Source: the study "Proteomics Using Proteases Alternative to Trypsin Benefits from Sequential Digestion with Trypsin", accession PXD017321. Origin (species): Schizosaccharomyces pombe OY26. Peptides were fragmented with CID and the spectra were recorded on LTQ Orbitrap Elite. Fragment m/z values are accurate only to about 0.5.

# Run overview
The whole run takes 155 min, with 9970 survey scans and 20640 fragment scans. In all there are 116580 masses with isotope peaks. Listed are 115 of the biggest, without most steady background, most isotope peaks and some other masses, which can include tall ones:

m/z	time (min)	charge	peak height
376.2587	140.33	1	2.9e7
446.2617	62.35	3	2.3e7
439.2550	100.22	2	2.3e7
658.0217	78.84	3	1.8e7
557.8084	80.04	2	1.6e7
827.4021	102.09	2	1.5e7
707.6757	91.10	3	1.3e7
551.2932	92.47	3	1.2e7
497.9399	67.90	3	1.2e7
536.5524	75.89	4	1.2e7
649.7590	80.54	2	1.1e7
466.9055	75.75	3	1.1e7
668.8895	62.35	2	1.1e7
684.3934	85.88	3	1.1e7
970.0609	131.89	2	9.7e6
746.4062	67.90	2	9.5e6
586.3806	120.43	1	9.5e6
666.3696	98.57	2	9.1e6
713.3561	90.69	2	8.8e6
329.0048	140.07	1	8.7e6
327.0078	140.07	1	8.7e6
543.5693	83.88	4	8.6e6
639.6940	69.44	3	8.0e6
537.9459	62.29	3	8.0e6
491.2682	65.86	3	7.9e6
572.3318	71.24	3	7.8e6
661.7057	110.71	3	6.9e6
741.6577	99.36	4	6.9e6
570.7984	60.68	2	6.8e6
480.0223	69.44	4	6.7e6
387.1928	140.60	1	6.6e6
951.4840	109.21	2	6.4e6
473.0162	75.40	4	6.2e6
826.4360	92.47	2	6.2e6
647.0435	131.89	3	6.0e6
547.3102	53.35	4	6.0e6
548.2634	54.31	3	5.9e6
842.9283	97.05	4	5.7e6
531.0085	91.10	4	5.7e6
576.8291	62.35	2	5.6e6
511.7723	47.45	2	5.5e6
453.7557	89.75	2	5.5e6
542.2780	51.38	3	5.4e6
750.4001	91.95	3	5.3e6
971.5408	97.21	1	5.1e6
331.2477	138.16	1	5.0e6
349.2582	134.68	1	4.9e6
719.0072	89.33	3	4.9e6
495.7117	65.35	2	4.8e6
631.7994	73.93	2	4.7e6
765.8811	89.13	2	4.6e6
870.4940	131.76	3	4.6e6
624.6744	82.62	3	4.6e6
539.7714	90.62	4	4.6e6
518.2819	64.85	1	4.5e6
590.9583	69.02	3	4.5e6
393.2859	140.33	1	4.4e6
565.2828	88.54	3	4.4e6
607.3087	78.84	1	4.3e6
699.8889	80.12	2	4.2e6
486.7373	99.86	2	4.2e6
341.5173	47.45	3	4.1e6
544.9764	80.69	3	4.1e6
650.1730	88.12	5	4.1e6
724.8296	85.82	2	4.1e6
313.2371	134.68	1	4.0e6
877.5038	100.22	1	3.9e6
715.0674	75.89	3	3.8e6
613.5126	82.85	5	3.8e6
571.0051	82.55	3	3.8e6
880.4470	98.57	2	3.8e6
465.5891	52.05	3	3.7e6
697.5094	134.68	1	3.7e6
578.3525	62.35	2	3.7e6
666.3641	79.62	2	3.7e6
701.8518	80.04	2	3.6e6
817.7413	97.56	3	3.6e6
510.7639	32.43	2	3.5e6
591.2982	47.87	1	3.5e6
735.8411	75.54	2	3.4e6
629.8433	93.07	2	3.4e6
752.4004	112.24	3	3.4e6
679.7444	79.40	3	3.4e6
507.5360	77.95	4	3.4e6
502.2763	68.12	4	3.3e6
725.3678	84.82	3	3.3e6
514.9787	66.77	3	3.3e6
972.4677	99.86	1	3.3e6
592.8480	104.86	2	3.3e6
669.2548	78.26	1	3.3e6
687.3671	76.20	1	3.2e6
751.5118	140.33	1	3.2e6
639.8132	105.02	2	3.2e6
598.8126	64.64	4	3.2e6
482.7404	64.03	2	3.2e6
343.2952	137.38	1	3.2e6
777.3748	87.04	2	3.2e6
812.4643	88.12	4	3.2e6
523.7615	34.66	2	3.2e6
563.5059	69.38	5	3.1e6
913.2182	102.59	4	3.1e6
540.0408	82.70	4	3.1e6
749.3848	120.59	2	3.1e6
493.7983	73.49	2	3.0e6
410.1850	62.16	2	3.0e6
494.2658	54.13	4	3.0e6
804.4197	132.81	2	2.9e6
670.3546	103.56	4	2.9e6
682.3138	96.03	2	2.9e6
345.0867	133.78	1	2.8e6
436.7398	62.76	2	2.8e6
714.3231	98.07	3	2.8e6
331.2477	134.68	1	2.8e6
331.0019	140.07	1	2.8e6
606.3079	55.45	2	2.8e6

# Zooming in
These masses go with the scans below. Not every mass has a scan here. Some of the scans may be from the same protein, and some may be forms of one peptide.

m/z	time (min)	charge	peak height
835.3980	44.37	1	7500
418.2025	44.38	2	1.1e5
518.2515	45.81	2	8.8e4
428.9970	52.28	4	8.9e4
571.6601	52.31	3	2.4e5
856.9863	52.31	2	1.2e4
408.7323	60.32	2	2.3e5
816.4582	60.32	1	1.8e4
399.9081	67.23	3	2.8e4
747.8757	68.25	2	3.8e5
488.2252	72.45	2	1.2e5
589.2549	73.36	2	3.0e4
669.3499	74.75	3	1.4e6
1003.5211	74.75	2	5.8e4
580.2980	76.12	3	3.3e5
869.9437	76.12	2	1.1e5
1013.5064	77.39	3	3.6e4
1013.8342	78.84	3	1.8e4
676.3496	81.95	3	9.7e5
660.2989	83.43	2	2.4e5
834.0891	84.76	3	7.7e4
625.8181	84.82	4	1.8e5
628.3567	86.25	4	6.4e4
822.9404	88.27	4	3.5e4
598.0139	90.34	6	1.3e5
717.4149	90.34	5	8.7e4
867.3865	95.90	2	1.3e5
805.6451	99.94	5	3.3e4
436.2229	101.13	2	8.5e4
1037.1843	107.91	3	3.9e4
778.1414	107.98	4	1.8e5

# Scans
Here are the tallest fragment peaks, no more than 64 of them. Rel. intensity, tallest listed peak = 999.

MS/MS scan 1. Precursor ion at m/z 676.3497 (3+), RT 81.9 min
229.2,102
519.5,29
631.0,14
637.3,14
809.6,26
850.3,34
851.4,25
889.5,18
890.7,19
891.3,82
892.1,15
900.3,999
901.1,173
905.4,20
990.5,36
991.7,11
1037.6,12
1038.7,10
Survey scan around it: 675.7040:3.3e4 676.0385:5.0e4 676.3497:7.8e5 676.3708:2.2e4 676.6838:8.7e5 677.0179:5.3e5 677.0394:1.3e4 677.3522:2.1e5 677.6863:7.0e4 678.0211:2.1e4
Suggested sequence: DLQKEFGATPEKPEEVPL, 0.90
Source protein: Fatty acid synthase subunit alpha (fas2, Q10289)
Ion assignments: y2 or b2 at 229.2 | y9 2+ at 519.5 | b15 2+ at 850.3 | b8 at 889.5 | y16 2+ or b16 2+ at 900.3 | b9 at 990.5 | b9 iso1 at 991.7 | y9 at 1037.6 | y9 iso1 at 1038.7

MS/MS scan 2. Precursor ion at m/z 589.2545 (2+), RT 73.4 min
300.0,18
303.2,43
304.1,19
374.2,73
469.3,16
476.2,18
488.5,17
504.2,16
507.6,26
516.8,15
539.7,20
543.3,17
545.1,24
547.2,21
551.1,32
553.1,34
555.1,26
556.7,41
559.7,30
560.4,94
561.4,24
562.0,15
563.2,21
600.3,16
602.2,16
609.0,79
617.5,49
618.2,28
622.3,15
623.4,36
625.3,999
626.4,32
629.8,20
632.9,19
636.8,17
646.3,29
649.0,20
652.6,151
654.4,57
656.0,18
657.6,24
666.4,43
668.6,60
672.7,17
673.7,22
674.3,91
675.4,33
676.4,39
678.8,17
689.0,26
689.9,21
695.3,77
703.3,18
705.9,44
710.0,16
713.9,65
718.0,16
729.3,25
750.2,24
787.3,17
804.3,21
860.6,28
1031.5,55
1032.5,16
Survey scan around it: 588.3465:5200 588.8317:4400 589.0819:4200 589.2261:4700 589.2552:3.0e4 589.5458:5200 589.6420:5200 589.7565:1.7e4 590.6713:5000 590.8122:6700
Suggested sequence: DSDWNWARQ, 0.90
Source protein: Fatty acid synthase subunit alpha (fas2, Q10289)
Ion assignments: y2 at 303.2 | y3 at 374.2 | y4 at 560.4 | y4 iso1 at 561.4 | b5 at 618.2 | y5 at 674.3 | y5 iso1 at 675.4 | b6 at 804.3 | b8 at 1031.5 | b8 iso1 at 1032.5

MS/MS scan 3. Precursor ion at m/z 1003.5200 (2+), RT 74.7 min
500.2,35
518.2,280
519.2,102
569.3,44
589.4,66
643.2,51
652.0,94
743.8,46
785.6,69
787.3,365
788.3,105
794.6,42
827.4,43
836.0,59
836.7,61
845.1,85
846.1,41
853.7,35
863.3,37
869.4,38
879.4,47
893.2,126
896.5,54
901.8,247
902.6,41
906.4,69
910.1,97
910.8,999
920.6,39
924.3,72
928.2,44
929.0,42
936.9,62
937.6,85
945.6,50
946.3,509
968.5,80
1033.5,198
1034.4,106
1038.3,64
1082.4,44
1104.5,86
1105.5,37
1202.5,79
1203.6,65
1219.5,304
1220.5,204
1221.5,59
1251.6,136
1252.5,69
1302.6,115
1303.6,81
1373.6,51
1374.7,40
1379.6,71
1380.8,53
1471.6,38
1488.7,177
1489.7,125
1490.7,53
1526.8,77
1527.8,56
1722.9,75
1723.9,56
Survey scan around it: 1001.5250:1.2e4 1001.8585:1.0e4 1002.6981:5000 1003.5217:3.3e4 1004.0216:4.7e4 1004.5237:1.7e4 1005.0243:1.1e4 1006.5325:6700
Suggested sequence: DAPPVFKNVNHPTAPSTTI, 0.99
Source protein: Fatty acid synthase subunit alpha (fas2, Q10289)
Ion assignments: y5-H2O at 500.2 | y5 at 518.2 | y5 iso1 at 519.2 | y11 2+ at 569.3 | y8 at 787.3 | y8 iso1 at 788.3 | b8 at 869.4 | y9-H2O at 906.4 | y17 2+ at 910.8 | y9 at 924.3 | y18 2+ at 946.3 | b9 at 968.5 | b10 at 1082.4 | b11-NH3 at 1202.5 | b11-NH3 iso1 at 1203.6 | b11 at 1219.5 | b11 iso1 at 1220.5 | y12 at 1251.6 | y12 iso1 at 1252.5 | y13 at 1379.6 | y13 iso1 at 1380.8 | b14-NH3 at 1471.6 | b14 at 1488.7 | b14 iso1 at 1489.7 | y14 at 1526.8 | y14 iso1 at 1527.8 | y16 at 1722.9 | y16 iso1 at 1723.9

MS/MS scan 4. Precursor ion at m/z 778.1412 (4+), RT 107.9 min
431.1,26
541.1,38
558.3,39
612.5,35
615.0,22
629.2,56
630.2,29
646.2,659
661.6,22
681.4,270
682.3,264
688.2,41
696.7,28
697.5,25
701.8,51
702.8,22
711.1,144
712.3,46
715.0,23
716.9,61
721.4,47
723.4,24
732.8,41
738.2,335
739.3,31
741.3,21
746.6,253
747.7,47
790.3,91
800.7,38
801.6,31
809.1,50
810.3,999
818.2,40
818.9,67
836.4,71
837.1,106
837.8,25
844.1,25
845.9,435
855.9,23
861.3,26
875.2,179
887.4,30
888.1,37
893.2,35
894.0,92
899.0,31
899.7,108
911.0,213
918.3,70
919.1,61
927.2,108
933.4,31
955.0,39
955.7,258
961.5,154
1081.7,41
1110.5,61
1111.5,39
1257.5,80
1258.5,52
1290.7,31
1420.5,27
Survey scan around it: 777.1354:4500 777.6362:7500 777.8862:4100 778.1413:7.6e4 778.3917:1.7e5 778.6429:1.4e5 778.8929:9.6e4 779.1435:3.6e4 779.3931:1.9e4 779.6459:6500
Suggested sequence: DLWNEEHGEFYASGIAPIFSPLKARVY, 0.99
Source protein: Fatty acid synthase subunit alpha (fas2, Q10289)
Ion assignments: y11 2+ at 646.2 | y12 2+ at 681.4 | b11 2+ at 711.1 | y13 2+ at 738.2 | b12 2+ at 746.6 | b13 2+ at 790.3 | y15 2+ at 810.3 | y16 2+ at 845.9 | b15 2+ at 875.2 | y17 2+ at 927.2 | y8 at 933.4 | y25 3+ at 961.5 | b9 at 1110.5 | b9 iso1 at 1111.5 | b10 at 1257.5 | b10 iso1 at 1258.5 | y11 at 1290.7 | b11 at 1420.5

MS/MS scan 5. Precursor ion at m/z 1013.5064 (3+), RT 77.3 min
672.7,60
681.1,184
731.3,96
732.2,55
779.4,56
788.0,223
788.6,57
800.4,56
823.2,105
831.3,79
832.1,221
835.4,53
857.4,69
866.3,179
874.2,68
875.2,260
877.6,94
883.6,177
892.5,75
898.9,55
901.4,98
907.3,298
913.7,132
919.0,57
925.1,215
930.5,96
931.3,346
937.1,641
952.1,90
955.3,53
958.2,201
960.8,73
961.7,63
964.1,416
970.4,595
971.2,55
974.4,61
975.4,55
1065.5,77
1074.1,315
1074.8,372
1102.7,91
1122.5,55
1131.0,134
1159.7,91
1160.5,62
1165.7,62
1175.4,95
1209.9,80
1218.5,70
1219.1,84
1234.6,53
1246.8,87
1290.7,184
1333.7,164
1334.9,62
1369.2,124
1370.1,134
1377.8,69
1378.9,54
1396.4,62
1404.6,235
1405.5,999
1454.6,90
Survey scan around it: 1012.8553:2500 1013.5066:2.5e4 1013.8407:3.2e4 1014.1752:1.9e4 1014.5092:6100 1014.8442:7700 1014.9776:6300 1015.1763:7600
Suggested sequence: DSVAQKYAARNGVTLSSPTAEGGSSSGSAAVI, 0.90
Source protein: Fatty acid synthase subunit alpha (fas2, Q10289)
Ion assignments: b13 2+ at 681.1 | b14 2+ at 731.3 | b15 2+ at 788.0 | y10 at 835.4 | b17 2+ at 875.2 | y11 at 892.5 | b30 3+ at 937.1 | b21 2+ at 1074.1 | b22 2+ at 1102.7 | b23 2+ at 1131.0 | y15 at 1290.7 | y28 2+ or b28 2+ at 1333.7 | y29 2+ or b29 2+ at 1369.2 | y16 at 1377.8 | y16 iso1 at 1378.9 | b30 2+ at 1404.6 | b31 2+ at 1454.6

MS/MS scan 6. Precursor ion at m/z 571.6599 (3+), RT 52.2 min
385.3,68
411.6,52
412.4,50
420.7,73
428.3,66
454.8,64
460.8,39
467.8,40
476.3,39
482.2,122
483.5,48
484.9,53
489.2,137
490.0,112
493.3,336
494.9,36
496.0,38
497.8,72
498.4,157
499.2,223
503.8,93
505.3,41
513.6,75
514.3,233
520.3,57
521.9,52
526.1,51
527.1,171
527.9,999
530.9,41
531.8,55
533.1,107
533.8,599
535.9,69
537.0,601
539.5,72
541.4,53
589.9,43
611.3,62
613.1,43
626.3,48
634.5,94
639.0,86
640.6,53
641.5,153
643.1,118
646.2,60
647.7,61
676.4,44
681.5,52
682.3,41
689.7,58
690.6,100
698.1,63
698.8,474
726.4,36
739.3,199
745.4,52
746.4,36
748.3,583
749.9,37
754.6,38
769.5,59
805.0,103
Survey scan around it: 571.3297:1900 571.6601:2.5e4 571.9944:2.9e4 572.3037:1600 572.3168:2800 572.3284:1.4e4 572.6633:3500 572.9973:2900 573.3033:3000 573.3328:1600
Suggested sequence: DLRAGQKAQVAEKVIS, 0.99
Source protein: Fatty acid synthase subunit alpha (fas2, Q10289)
Ion assignments: b14 3+ at 499.2 | y10 2+ at 537.0 | b12 2+ at 634.5 | b6 at 641.5 | b13 2+ at 698.8 | y7 at 745.4 | b14 2+ at 748.3 | b7 at 769.5 | b15 2+ at 805.0

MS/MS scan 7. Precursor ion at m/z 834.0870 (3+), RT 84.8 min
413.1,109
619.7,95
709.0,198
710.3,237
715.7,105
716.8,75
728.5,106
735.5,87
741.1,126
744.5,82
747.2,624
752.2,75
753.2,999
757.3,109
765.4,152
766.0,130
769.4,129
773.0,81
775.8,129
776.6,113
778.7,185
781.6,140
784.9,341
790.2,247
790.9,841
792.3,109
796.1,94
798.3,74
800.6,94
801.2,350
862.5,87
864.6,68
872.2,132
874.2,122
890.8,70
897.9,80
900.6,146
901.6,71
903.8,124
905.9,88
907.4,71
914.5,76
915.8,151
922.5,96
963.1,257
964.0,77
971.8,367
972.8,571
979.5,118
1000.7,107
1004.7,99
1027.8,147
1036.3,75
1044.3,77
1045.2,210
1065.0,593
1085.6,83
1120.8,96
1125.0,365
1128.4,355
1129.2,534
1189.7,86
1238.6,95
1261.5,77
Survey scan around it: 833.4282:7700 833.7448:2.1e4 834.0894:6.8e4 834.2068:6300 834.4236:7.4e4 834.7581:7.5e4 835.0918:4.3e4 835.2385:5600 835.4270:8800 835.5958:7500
Suggested sequence: DHC(+57.02)PAEKGETYQLAKTLGQQLI, 0.99
Source protein: Fatty acid synthase subunit alpha (fas2, Q10289)
Ion assignments: b3 at 413.1 | b12 2+ at 709.0 | b6 at 710.3 | b13 2+ at 765.4 | b21 3+ at 790.9 | y21 3+ at 796.1 | b14 2+ at 801.2 | y8 at 900.6 | y8 iso1 at 901.6 | b16 2+ at 915.8 | b17-H2O 2+ at 963.1 | y9 at 971.8 | b18 2+ at 1000.7 | b19 2+ at 1065.0 | y20 2+ at 1125.0 | b20 2+ at 1128.4

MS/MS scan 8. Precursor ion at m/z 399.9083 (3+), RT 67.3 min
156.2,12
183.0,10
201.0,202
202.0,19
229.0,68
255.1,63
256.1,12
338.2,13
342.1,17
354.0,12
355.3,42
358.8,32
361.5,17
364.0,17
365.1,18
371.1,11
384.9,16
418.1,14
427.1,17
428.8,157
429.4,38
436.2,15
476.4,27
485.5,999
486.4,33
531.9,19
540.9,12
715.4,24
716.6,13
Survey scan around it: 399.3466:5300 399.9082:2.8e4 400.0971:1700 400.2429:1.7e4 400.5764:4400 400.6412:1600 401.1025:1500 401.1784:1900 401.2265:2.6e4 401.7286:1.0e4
Suggested sequence: DIIFGRLKHV, 0.99
Source protein: Fatty acid synthase subunit alpha (fas2, Q10289)
Ion assignments: a2 at 201.0 | b2 at 229.0 | y2 at 255.1 | y6 2+ at 355.3 | y7 2+ at 428.8 | y8-H2O 2+ at 476.4 | y8 2+ at 485.5

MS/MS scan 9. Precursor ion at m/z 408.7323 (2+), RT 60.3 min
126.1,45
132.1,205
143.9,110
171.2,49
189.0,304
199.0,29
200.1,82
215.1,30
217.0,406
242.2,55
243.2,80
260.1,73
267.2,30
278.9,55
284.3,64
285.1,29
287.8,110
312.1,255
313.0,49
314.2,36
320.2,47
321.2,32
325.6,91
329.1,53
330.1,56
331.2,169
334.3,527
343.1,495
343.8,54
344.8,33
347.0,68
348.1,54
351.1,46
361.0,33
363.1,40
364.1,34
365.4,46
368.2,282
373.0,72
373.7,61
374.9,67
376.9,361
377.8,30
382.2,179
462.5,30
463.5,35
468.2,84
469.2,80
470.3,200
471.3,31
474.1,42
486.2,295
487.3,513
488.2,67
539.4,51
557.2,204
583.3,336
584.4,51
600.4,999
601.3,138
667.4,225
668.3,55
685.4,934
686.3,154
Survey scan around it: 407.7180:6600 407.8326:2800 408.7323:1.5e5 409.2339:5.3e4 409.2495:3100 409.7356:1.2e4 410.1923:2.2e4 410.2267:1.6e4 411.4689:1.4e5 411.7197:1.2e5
Suggested sequence: DTLRAQL, 0.99
Source protein: Fatty acid synthase subunit alpha (fas2, Q10289)
Ion assignments: y1 at 132.1 | a2 at 189.0 | b2-H2O at 199.0 | b2 at 217.0 | y2-H2O at 242.2 | y2 at 260.1 | b3-H2O at 312.1 | b3 at 330.1 | y3 at 331.2 | b6 2+ at 343.1 | b4-H2O at 468.2 | y4-NH3 at 470.3 | y4-NH3 iso1 at 471.3 | b4 at 486.2 | y4 at 487.3 | y4 iso1 at 488.2 | b5 at 557.2 | y5 at 600.4 | y5 iso1 at 601.3 | b6-H2O at 667.4 | b6 at 685.4 | b6 iso1 at 686.3

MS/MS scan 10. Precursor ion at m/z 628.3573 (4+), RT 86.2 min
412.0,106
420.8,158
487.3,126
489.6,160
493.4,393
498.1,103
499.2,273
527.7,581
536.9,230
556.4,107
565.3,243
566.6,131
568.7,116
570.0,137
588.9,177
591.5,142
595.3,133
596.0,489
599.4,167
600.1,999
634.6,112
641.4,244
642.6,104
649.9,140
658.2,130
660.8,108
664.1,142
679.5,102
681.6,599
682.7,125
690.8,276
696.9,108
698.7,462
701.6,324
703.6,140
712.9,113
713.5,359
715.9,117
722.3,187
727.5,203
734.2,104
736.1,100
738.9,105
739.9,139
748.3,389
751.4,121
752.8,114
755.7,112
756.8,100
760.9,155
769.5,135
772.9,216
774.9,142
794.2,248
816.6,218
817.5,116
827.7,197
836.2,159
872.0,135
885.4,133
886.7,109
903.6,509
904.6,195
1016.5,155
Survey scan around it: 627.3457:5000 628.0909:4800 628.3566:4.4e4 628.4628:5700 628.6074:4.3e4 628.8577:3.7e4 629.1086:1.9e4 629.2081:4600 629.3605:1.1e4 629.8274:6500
Against scan 6, the neutral mass is about 797.44 Da heavier. Recurring here: scan 6's b6, b7, b12 2+, b13 2+ and b14 2+.
Suggested sequence: DLRAGQKAQVAEKVISDTLRAQL, 0.99
Source protein: Fatty acid synthase subunit alpha (fas2, Q10289)
Ion assignments: b8 2+ at 420.8 | y4 at 487.3 | b11 2+ at 570.0 | b12 2+ at 634.6 | b6 at 641.4 | b13 2+ at 698.7 | y6 at 701.6 | b14 2+ at 748.3 | b7 at 769.5 | y7 at 816.6 | y7 iso1 at 817.5 | y15 2+ at 836.2 | y8 at 903.6 | y8 iso1 at 904.6

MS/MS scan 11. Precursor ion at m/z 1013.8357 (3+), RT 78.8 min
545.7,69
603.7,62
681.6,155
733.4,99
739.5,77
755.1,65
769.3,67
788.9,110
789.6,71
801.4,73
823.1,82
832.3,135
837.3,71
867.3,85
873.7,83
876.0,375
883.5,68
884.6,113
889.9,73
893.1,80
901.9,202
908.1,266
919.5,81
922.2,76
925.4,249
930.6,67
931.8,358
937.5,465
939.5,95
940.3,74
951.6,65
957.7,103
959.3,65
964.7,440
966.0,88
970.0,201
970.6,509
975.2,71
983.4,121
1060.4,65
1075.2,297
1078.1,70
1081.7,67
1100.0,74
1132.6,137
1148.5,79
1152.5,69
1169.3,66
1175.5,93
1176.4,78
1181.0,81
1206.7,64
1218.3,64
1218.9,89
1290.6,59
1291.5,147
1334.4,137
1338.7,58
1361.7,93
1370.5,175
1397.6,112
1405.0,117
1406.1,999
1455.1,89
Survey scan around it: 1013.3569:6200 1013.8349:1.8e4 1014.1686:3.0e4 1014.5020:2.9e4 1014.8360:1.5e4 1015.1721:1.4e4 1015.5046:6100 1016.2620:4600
Suggested sequence: DSVAQKYAARN(+0.98)GVTLSSPTAEGGSSSGSAAVI, 0.35
Source protein: Fatty acid synthase subunit alpha (fas2, Q10289), if the peptide is right
Ion assignments: b13 2+ at 681.6 | b15 2+ at 788.9 | b16-H2O 2+ at 823.1 | b16 2+ at 832.3 | b30 3+ at 937.5 | b31 3+ at 970.6 | y14-H2O or b24 2+ at 1175.5 | b25 2+ at 1218.9 | y28 2+ or b28 2+ at 1334.4 | b13 at 1361.7 | b30 2+ at 1405.0 | b31 2+ at 1455.1

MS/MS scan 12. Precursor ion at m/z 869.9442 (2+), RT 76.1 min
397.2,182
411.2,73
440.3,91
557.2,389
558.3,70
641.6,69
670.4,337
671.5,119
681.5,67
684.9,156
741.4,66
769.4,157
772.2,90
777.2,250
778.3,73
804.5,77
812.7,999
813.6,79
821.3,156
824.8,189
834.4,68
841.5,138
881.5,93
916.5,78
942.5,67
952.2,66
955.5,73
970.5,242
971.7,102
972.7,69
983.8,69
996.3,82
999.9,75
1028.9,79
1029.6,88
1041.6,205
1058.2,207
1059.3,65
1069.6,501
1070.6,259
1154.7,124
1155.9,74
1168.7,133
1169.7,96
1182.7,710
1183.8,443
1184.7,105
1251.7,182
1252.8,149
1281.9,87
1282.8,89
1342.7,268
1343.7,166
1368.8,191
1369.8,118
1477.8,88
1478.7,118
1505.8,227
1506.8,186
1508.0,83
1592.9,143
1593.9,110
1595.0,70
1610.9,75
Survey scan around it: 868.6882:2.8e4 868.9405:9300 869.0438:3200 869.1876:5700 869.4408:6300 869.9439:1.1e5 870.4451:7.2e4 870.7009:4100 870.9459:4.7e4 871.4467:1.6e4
Suggested sequence: DAALSINREVLC(+57.02)YSK, 0.99
Source protein: Fatty acid synthase subunit alpha (fas2, Q10289)
Ion assignments: y3 at 397.2 | b5-H2O at 440.3 | y4 at 557.2 | y4 iso1 at 558.3 | y10 2+ at 641.6 | y5 at 670.4 | y5 iso1 at 671.5 | y11 2+ at 684.9 | y12 2+ at 741.4 | y6 at 769.4 | y13 2+ at 777.2 | y14 2+ at 812.7 | b8 at 841.5 | y7-NH3 at 881.5 | a9 at 942.5 | b9 at 970.5 | a10 at 1041.6 | b10 at 1069.6 | b10 iso1 at 1070.6 | a11 at 1154.7 | y9 at 1168.7 | y9 iso1 at 1169.7 | b11 at 1182.7 | b11 iso1 at 1183.8 | b12 at 1342.7 | b12 iso1 at 1343.7 | y11 at 1368.8 | y11 iso1 at 1369.8 | a13 at 1477.8 | b13 at 1505.8 | b13 iso1 at 1506.8 | b14 at 1592.9 | b14 iso1 at 1593.9

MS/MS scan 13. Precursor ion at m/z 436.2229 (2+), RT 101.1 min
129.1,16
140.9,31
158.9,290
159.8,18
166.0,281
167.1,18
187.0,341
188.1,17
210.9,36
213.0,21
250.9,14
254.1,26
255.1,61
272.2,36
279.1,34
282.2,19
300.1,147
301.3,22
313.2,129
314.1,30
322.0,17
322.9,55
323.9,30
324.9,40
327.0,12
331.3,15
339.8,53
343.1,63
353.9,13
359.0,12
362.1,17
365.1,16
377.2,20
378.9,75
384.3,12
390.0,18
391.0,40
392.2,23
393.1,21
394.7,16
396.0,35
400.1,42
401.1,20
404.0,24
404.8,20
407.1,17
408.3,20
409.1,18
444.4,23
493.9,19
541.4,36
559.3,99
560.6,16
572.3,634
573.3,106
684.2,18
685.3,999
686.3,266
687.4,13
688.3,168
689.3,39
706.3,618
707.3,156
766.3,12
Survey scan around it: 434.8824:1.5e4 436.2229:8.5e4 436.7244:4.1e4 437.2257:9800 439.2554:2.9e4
Suggested sequence: DALKMFF, 0.99
Source protein: Fatty acid synthase subunit alpha (fas2, Q10289)
Ion assignments: a2 at 158.9 | y1 at 166.0 | b2 at 187.0 | a3 at 272.2 | b3 at 300.1 | y2 at 313.2 | y5 2+ at 343.1 | b5 at 559.3 | y4 at 572.3 | y4 iso1 at 573.3 | y5 at 685.3 | y5 iso1 at 686.3 | b6-H2O at 688.3 | b6 at 706.3 | b6 iso1 at 707.3

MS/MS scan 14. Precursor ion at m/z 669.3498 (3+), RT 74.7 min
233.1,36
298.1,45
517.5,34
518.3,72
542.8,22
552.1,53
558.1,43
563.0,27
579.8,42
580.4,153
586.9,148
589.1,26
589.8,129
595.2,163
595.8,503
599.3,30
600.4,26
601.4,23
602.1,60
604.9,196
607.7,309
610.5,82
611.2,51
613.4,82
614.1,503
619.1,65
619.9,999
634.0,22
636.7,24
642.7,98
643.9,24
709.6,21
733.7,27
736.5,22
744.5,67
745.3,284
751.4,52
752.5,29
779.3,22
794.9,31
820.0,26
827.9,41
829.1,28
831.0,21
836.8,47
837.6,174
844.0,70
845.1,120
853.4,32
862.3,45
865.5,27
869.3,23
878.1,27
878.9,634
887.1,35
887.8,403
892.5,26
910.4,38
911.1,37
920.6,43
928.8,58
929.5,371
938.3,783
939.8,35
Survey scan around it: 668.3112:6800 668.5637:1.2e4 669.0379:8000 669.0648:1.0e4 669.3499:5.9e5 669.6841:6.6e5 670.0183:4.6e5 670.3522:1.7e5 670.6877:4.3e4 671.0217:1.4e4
Suggested sequence: DAPPVFKNVNHPTAPSTTI, 0.99
Source protein: Fatty acid synthase subunit alpha (fas2, Q10289)
Ion assignments: y2 at 233.1 | y5 at 518.3 | y17 3+ at 607.7 | b11 2+ at 610.5 | b14 2+ at 745.3 | b17 2+ at 887.8 | b18 2+ at 938.3

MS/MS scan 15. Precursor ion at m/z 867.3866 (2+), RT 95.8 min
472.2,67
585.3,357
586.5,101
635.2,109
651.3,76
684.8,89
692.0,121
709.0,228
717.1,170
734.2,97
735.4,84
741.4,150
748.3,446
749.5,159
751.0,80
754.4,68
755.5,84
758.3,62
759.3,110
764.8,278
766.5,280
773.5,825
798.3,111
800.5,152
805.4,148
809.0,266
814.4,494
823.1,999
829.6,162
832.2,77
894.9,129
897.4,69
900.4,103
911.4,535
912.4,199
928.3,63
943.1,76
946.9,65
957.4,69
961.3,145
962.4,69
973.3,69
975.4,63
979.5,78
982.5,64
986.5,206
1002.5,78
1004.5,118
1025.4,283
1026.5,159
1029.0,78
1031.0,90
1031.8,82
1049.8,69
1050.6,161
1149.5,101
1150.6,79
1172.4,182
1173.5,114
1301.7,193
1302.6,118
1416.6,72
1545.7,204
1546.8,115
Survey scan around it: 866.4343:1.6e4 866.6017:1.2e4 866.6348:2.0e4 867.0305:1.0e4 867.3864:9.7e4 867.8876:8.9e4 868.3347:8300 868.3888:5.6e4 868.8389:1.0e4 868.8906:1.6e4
Suggested sequence: DAREIYYNFEDEVA, 0.99
Source protein: Fatty acid synthase subunit alpha (fas2, Q10289)
Ion assignments: b4 at 472.2 | b5 at 585.3 | b10 2+ at 651.3 | b11 2+ or y6 at 709.0 | b6 at 748.3 | b6 iso1 at 749.5 | b12 2+ at 773.5 | y7-H2O at 805.4 | y7 at 823.1 | b7 at 911.4 | b7 iso1 at 912.4 | y8 at 986.5 | b8 at 1025.4 | b8 iso1 at 1026.5 | y9 at 1149.5 | y9 iso1 at 1150.6 | b9 at 1172.4 | b9 iso1 at 1173.5 | b10 at 1301.7 | b10 iso1 at 1302.6 | b11 at 1416.6 | b12 at 1545.7 | b12 iso1 at 1546.8

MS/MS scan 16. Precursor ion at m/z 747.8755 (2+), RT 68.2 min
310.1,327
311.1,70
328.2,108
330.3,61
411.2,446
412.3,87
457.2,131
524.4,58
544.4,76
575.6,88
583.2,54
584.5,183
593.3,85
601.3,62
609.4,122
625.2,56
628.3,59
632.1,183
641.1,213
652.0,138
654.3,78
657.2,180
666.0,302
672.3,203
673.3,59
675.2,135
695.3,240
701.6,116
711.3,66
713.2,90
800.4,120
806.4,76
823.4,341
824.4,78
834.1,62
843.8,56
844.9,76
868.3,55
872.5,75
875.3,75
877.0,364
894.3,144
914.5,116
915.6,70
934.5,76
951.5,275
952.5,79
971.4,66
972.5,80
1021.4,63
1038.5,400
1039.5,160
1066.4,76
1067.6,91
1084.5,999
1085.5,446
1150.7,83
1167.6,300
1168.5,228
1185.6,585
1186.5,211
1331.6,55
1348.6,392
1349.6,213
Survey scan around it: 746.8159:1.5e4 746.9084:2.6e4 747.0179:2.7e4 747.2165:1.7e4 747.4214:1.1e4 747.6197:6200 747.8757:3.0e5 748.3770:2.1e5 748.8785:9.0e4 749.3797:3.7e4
Suggested sequence: DVLESGAKNGITYQ, 0.99
Source protein: Fatty acid synthase subunit alpha (fas2, Q10289)
Ion assignments: y2 at 310.1 | b3 at 328.2 | y3 at 411.2 | y3 iso1 at 412.3 | b4 at 457.2 | y4 at 524.4 | b5 at 544.4 | b6-H2O at 583.2 | y11 2+ or b12-H2O 2+ at 584.5 | b12 2+ at 593.3 | b6 at 601.3 | y12 2+ at 641.1 | b7-H2O at 654.3 | b7 at 672.3 | b7 iso1 at 673.3 | y6 at 695.3 | b8 at 800.4 | y7-NH3 at 806.4 | y7 at 823.4 | y7 iso1 at 824.4 | y8 at 894.3 | b9 at 914.5 | b9 iso1 at 915.6 | y9-NH3 at 934.5 | y9 at 951.5 | y9 iso1 at 952.5 | b10 at 971.4 | y10-NH3 at 1021.4 | y10 at 1038.5 | y10 iso1 at 1039.5 | b11-H2O at 1066.4 | b11-NH3 at 1067.6 | b11 at 1084.5 | b11 iso1 at 1085.5 | y11 at 1167.6 | y11 iso1 at 1168.5 | b12 at 1185.6 | b12 iso1 at 1186.5 | b13-NH3 at 1331.6 | b13 at 1348.6 | b13 iso1 at 1349.6

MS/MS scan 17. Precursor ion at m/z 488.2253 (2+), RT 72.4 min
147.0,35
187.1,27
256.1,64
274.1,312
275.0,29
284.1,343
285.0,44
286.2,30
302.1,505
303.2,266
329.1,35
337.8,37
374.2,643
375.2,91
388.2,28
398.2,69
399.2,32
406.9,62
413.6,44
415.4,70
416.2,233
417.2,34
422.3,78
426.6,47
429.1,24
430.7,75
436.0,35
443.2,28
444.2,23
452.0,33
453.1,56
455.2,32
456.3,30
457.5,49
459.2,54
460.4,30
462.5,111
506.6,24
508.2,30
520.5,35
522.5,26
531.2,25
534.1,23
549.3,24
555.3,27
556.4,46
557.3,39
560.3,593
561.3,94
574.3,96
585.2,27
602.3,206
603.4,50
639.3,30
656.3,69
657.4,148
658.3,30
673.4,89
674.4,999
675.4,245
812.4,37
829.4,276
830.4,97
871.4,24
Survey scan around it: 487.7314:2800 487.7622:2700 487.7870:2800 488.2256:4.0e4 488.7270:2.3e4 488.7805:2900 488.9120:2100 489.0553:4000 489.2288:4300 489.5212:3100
Against scan 2, the neutral mass is about 202.06 Da lighter. Shared peaks include scan 2's y2, y3, y4 and y5. Moved by the same mass: scan 2's b5 to 416.2 (b3 here), b6 to 602.3 (b4 here), b8 to 829.4 (b6 here).
Suggested sequence: DWNWARQ, 0.99
Source protein: Fatty acid synthase subunit alpha (fas2, Q10289)
Ion assignments: y1 at 147.0 | a2 at 274.1 | b2-H2O at 284.1 | b2 at 302.1 | y2 at 303.2 | y3 at 374.2 | y3 iso1 at 375.2 | a3 at 388.2 | b3-H2O at 398.2 | b3 at 416.2 | b3 iso1 at 417.2 | y4 at 560.3 | y4 iso1 at 561.3 | a4 at 574.3 | b4-NH3 at 585.2 | b4 at 602.3 | b4 iso1 at 603.4 | y5-NH3 at 657.4 | y5-NH3 iso1 at 658.3 | b5 at 673.4 | y5 at 674.4 | y5 iso1 at 675.4 | b6-NH3 at 812.4 | b6 at 829.4 | b6 iso1 at 830.4

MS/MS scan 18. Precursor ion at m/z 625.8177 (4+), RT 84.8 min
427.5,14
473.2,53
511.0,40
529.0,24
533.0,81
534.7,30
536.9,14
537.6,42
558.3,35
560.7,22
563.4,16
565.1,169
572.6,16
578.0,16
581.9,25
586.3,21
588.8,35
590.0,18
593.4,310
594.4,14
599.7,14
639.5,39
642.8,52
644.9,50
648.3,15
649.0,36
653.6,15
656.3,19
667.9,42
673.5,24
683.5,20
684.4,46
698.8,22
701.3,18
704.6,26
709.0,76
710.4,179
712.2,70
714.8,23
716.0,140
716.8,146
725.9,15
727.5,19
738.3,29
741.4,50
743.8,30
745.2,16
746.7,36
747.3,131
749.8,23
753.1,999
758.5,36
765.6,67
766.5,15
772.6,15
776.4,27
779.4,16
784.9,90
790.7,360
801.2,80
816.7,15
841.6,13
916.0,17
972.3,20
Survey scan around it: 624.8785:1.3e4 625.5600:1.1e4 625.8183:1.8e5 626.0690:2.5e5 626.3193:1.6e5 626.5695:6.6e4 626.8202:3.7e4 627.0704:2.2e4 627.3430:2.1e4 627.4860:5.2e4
Same neutral mass as scan 7, at another charge and at about the same time. The peaks in common include scan 7's b12 2+, b14 2+ and b21 3+.
Suggested sequence: DHC(+57.02)PAEKGETYQLAKTLGQQLI, 0.99
Source protein: Fatty acid synthase subunit alpha (fas2, Q10289)
Ion assignments: y5 at 558.3 | b11 2+ at 644.9 | b12 2+ at 709.0 | b6 or b19 3+ at 710.4 | b20 3+ at 753.1 | b21 3+ at 790.7 | b14 2+ at 801.2

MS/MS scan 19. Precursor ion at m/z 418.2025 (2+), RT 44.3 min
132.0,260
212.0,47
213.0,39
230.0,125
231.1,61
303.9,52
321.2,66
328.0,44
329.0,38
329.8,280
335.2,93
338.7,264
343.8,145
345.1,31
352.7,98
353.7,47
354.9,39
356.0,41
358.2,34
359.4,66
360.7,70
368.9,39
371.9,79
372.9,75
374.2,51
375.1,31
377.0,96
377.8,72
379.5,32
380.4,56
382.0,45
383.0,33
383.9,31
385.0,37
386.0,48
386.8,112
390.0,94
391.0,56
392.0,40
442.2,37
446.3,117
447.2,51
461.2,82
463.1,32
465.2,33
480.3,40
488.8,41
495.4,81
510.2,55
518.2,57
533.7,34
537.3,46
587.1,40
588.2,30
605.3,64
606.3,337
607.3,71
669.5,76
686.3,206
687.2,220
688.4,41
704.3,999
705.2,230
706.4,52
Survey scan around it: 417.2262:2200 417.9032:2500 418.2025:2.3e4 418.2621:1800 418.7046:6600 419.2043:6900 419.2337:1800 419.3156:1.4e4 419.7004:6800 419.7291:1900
Suggested sequence: DNC(+57.02)KSVI, 0.99
Source protein: Fatty acid synthase subunit alpha (fas2, Q10289)
Ion assignments: y1 at 132.0 | b2-H2O at 212.0 | b2 at 230.0 | y2 at 231.1 | b6 2+ at 352.7 | b3 at 390.0 | y4 at 446.3 | b4 at 518.2 | b5-H2O at 587.1 | b5 at 605.3 | y5 at 606.3 | y5 iso1 at 607.3 | b6-H2O at 686.3 | b6-NH3 at 687.2 | b6-NH3 iso1 at 688.4 | b6 at 704.3 | b6 iso1 at 705.2

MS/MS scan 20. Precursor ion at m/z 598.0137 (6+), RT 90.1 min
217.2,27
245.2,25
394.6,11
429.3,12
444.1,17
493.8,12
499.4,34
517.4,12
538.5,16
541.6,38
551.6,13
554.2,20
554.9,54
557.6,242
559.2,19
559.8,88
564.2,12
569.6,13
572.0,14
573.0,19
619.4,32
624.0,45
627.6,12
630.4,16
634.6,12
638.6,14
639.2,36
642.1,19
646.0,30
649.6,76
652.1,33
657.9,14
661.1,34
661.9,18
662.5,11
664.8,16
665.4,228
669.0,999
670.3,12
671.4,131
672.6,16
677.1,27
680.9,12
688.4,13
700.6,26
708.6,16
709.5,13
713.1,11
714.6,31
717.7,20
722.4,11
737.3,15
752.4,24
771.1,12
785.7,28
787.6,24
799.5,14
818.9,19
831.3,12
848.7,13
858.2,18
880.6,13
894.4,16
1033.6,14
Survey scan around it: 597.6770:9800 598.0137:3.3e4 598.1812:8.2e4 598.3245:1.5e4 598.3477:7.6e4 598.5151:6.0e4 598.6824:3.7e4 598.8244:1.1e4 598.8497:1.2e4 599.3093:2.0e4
Suggested sequence: DEPPKALEVLHTLVAQKLKKSIEEVSPQKSIK, 0.99
Source protein: Fatty acid synthase subunit alpha (fas2, Q10289)
Ion assignments: a2 at 217.2 | b2 at 245.2 | y6 at 700.6 | y21 3+ at 785.7 | y7 at 787.6

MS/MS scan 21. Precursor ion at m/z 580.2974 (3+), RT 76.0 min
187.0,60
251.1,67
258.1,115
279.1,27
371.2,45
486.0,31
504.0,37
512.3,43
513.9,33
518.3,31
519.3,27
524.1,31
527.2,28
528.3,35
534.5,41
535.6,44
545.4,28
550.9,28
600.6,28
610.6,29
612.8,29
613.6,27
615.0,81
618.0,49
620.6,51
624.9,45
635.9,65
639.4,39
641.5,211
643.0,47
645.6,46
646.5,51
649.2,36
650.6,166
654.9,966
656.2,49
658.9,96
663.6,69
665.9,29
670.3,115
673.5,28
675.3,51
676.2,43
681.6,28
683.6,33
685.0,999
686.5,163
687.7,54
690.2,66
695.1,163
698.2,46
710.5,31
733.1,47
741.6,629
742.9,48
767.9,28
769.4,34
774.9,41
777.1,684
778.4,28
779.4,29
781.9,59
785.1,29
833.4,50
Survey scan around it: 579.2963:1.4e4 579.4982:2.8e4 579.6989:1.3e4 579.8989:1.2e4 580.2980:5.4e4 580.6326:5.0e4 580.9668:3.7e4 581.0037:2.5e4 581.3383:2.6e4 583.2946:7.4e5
Same neutral mass as scan 12, in a different charge state and at about the same time. Recurring here: that scan's y5, y6, y10 2+, y11 2+, y12 2+ and y13 2+.
Suggested sequence: DAALSINREVLC(+57.02)YSK, 0.99
Source protein: Fatty acid synthase subunit alpha (fas2, Q10289)
Ion assignments: b2 at 187.0 | b3 at 258.1 | b4 at 371.2 | y10 2+ at 641.5 | y5 at 670.3 | y11 2+ at 685.0 | y12 2+ at 741.6 | y6 at 769.4 | y13 2+ at 777.1

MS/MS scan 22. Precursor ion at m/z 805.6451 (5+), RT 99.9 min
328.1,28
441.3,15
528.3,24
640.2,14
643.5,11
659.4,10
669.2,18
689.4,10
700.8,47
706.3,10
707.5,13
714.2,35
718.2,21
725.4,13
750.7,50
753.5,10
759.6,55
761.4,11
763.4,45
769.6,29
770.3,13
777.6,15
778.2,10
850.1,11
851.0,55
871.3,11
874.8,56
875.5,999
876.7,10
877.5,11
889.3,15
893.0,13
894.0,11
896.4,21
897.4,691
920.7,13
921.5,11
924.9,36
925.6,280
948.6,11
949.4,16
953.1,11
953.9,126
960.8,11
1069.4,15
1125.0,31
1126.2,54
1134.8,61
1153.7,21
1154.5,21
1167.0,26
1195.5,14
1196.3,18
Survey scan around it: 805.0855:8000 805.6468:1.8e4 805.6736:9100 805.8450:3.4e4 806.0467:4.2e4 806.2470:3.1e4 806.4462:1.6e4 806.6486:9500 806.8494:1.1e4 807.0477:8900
Suggested sequence: DVILSPPVSAERIVEIGPSPTLAGMAKRTLKLKYENM, 0.90
Source protein: Fatty acid synthase subunit alpha (fas2, Q10289)
Ion assignments: b3 at 328.1 | b5 at 528.3 | y19 3+ at 718.2 | y20 3+ at 750.7 | y21 3+ at 769.6 | y7 at 925.6 | y20 2+ at 1125.0 | y21 2+ at 1153.7

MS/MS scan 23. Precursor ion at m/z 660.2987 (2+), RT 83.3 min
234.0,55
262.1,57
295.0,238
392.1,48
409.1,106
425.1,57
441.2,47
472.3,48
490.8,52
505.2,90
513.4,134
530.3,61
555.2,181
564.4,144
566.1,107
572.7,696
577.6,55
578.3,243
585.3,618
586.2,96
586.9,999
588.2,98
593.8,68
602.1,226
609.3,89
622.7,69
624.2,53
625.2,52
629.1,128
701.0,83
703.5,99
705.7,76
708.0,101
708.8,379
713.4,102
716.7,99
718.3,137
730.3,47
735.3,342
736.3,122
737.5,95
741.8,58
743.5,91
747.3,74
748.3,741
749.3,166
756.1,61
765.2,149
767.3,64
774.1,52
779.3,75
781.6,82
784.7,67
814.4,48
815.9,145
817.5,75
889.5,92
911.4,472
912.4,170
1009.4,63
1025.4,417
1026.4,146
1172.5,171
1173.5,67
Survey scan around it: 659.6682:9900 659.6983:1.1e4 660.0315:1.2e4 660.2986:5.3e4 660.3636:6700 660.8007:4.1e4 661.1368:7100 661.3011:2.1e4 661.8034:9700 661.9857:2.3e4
Relative to scan 15, this peptide measures about 414.18 Da lighter. Recurring here: that scan's b5, b6, b7, b8 and b9. Moved by the same mass: scan 15's y7 to 409.1 (y3 here), y9 to 735.3 (y5 here).
Suggested sequence: DAREIYYNFE, 0.99
Source protein: Fatty acid synthase subunit alpha (fas2, Q10289)
Ion assignments: y2 at 295.0 | y3-NH3 at 392.1 | y3 at 409.1 | b8 2+ at 513.4 | y4-NH3 at 555.2 | b5 at 585.3 | b5 iso1 at 586.2 | b9 2+ at 586.9 | y9-H2O 2+ at 593.8 | y5-NH3 at 718.3 | b6-H2O at 730.3 | y5 at 735.3 | y5 iso1 at 736.3 | b6 at 748.3 | b6 iso1 at 749.3 | b7 at 911.4 | b7 iso1 at 912.4 | b8 at 1025.4 | b8 iso1 at 1026.4 | b9 at 1172.5 | b9 iso1 at 1173.5

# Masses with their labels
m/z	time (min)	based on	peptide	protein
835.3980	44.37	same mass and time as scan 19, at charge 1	DNC(+57.02)KSVI	fas2
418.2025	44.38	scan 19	DNC(+57.02)KSVI	fas2
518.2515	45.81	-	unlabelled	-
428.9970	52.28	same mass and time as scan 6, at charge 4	DLRAGQKAQVAEKVIS	fas2
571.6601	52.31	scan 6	DLRAGQKAQVAEKVIS	fas2
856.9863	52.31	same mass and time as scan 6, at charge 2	DLRAGQKAQVAEKVIS	fas2
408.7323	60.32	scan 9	DTLRAQL	fas2
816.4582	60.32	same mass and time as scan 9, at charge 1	DTLRAQL	fas2
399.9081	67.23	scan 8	DIIFGRLKHV	fas2
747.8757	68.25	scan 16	DVLESGAKNGITYQ	fas2
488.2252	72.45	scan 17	DWNWARQ	fas2
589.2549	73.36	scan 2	DSDWNWARQ	fas2
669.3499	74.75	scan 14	DAPPVFKNVNHPTAPSTTI	fas2
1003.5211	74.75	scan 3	DAPPVFKNVNHPTAPSTTI	fas2
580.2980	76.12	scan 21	DAALSINREVLC(+57.02)YSK	fas2
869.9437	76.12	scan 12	DAALSINREVLC(+57.02)YSK	fas2
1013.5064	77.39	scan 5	DSVAQKYAARNGVTLSSPTAEGGSSSGSAAVI	fas2
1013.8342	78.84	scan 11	DSVAQKYAARN(+0.98)GVTLSSPTAEGGSSSGSAAVI (only a guess)	fas2, if the peptide is right
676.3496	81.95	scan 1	DLQKEFGATPEKPEEVPL	fas2
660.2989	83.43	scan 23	DAREIYYNFE	fas2
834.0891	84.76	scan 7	DHC(+57.02)PAEKGETYQLAKTLGQQLI	fas2
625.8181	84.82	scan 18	DHC(+57.02)PAEKGETYQLAKTLGQQLI	fas2
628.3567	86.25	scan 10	DLRAGQKAQVAEKVISDTLRAQL	fas2
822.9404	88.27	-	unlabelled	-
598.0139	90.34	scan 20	DEPPKALEVLHTLVAQKLKKSIEEVSPQKSIK	fas2
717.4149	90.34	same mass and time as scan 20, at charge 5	DEPPKALEVLHTLVAQKLKKSIEEVSPQKSIK	fas2
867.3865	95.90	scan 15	DAREIYYNFEDEVA	fas2
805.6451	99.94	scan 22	DVILSPPVSAERIVEIGPSPTLAGMAKRTLKLKYENM	fas2
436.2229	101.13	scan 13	DALKMFF	fas2
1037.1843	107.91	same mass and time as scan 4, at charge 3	DLWNEEHGEFYASGIAPIFSPLKARVY	fas2
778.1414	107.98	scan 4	DLWNEEHGEFYASGIAPIFSPLKARVY	fas2

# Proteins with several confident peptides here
- Scans 1, 2, 3, 4, 5, 6, 7, 8, 9, 10, 12, 13, 14, 15, 16, 17, 18, 19, 20, 21, 22 and 23: 19 peptides of Fatty acid synthase subunit alpha (fas2, Q10289). These scans cover residues 33-98, 142-173, 189-206, 288-319, 349-424, 452-499 and 621-634 of its 1842 residues. Scan 11 may belong here too.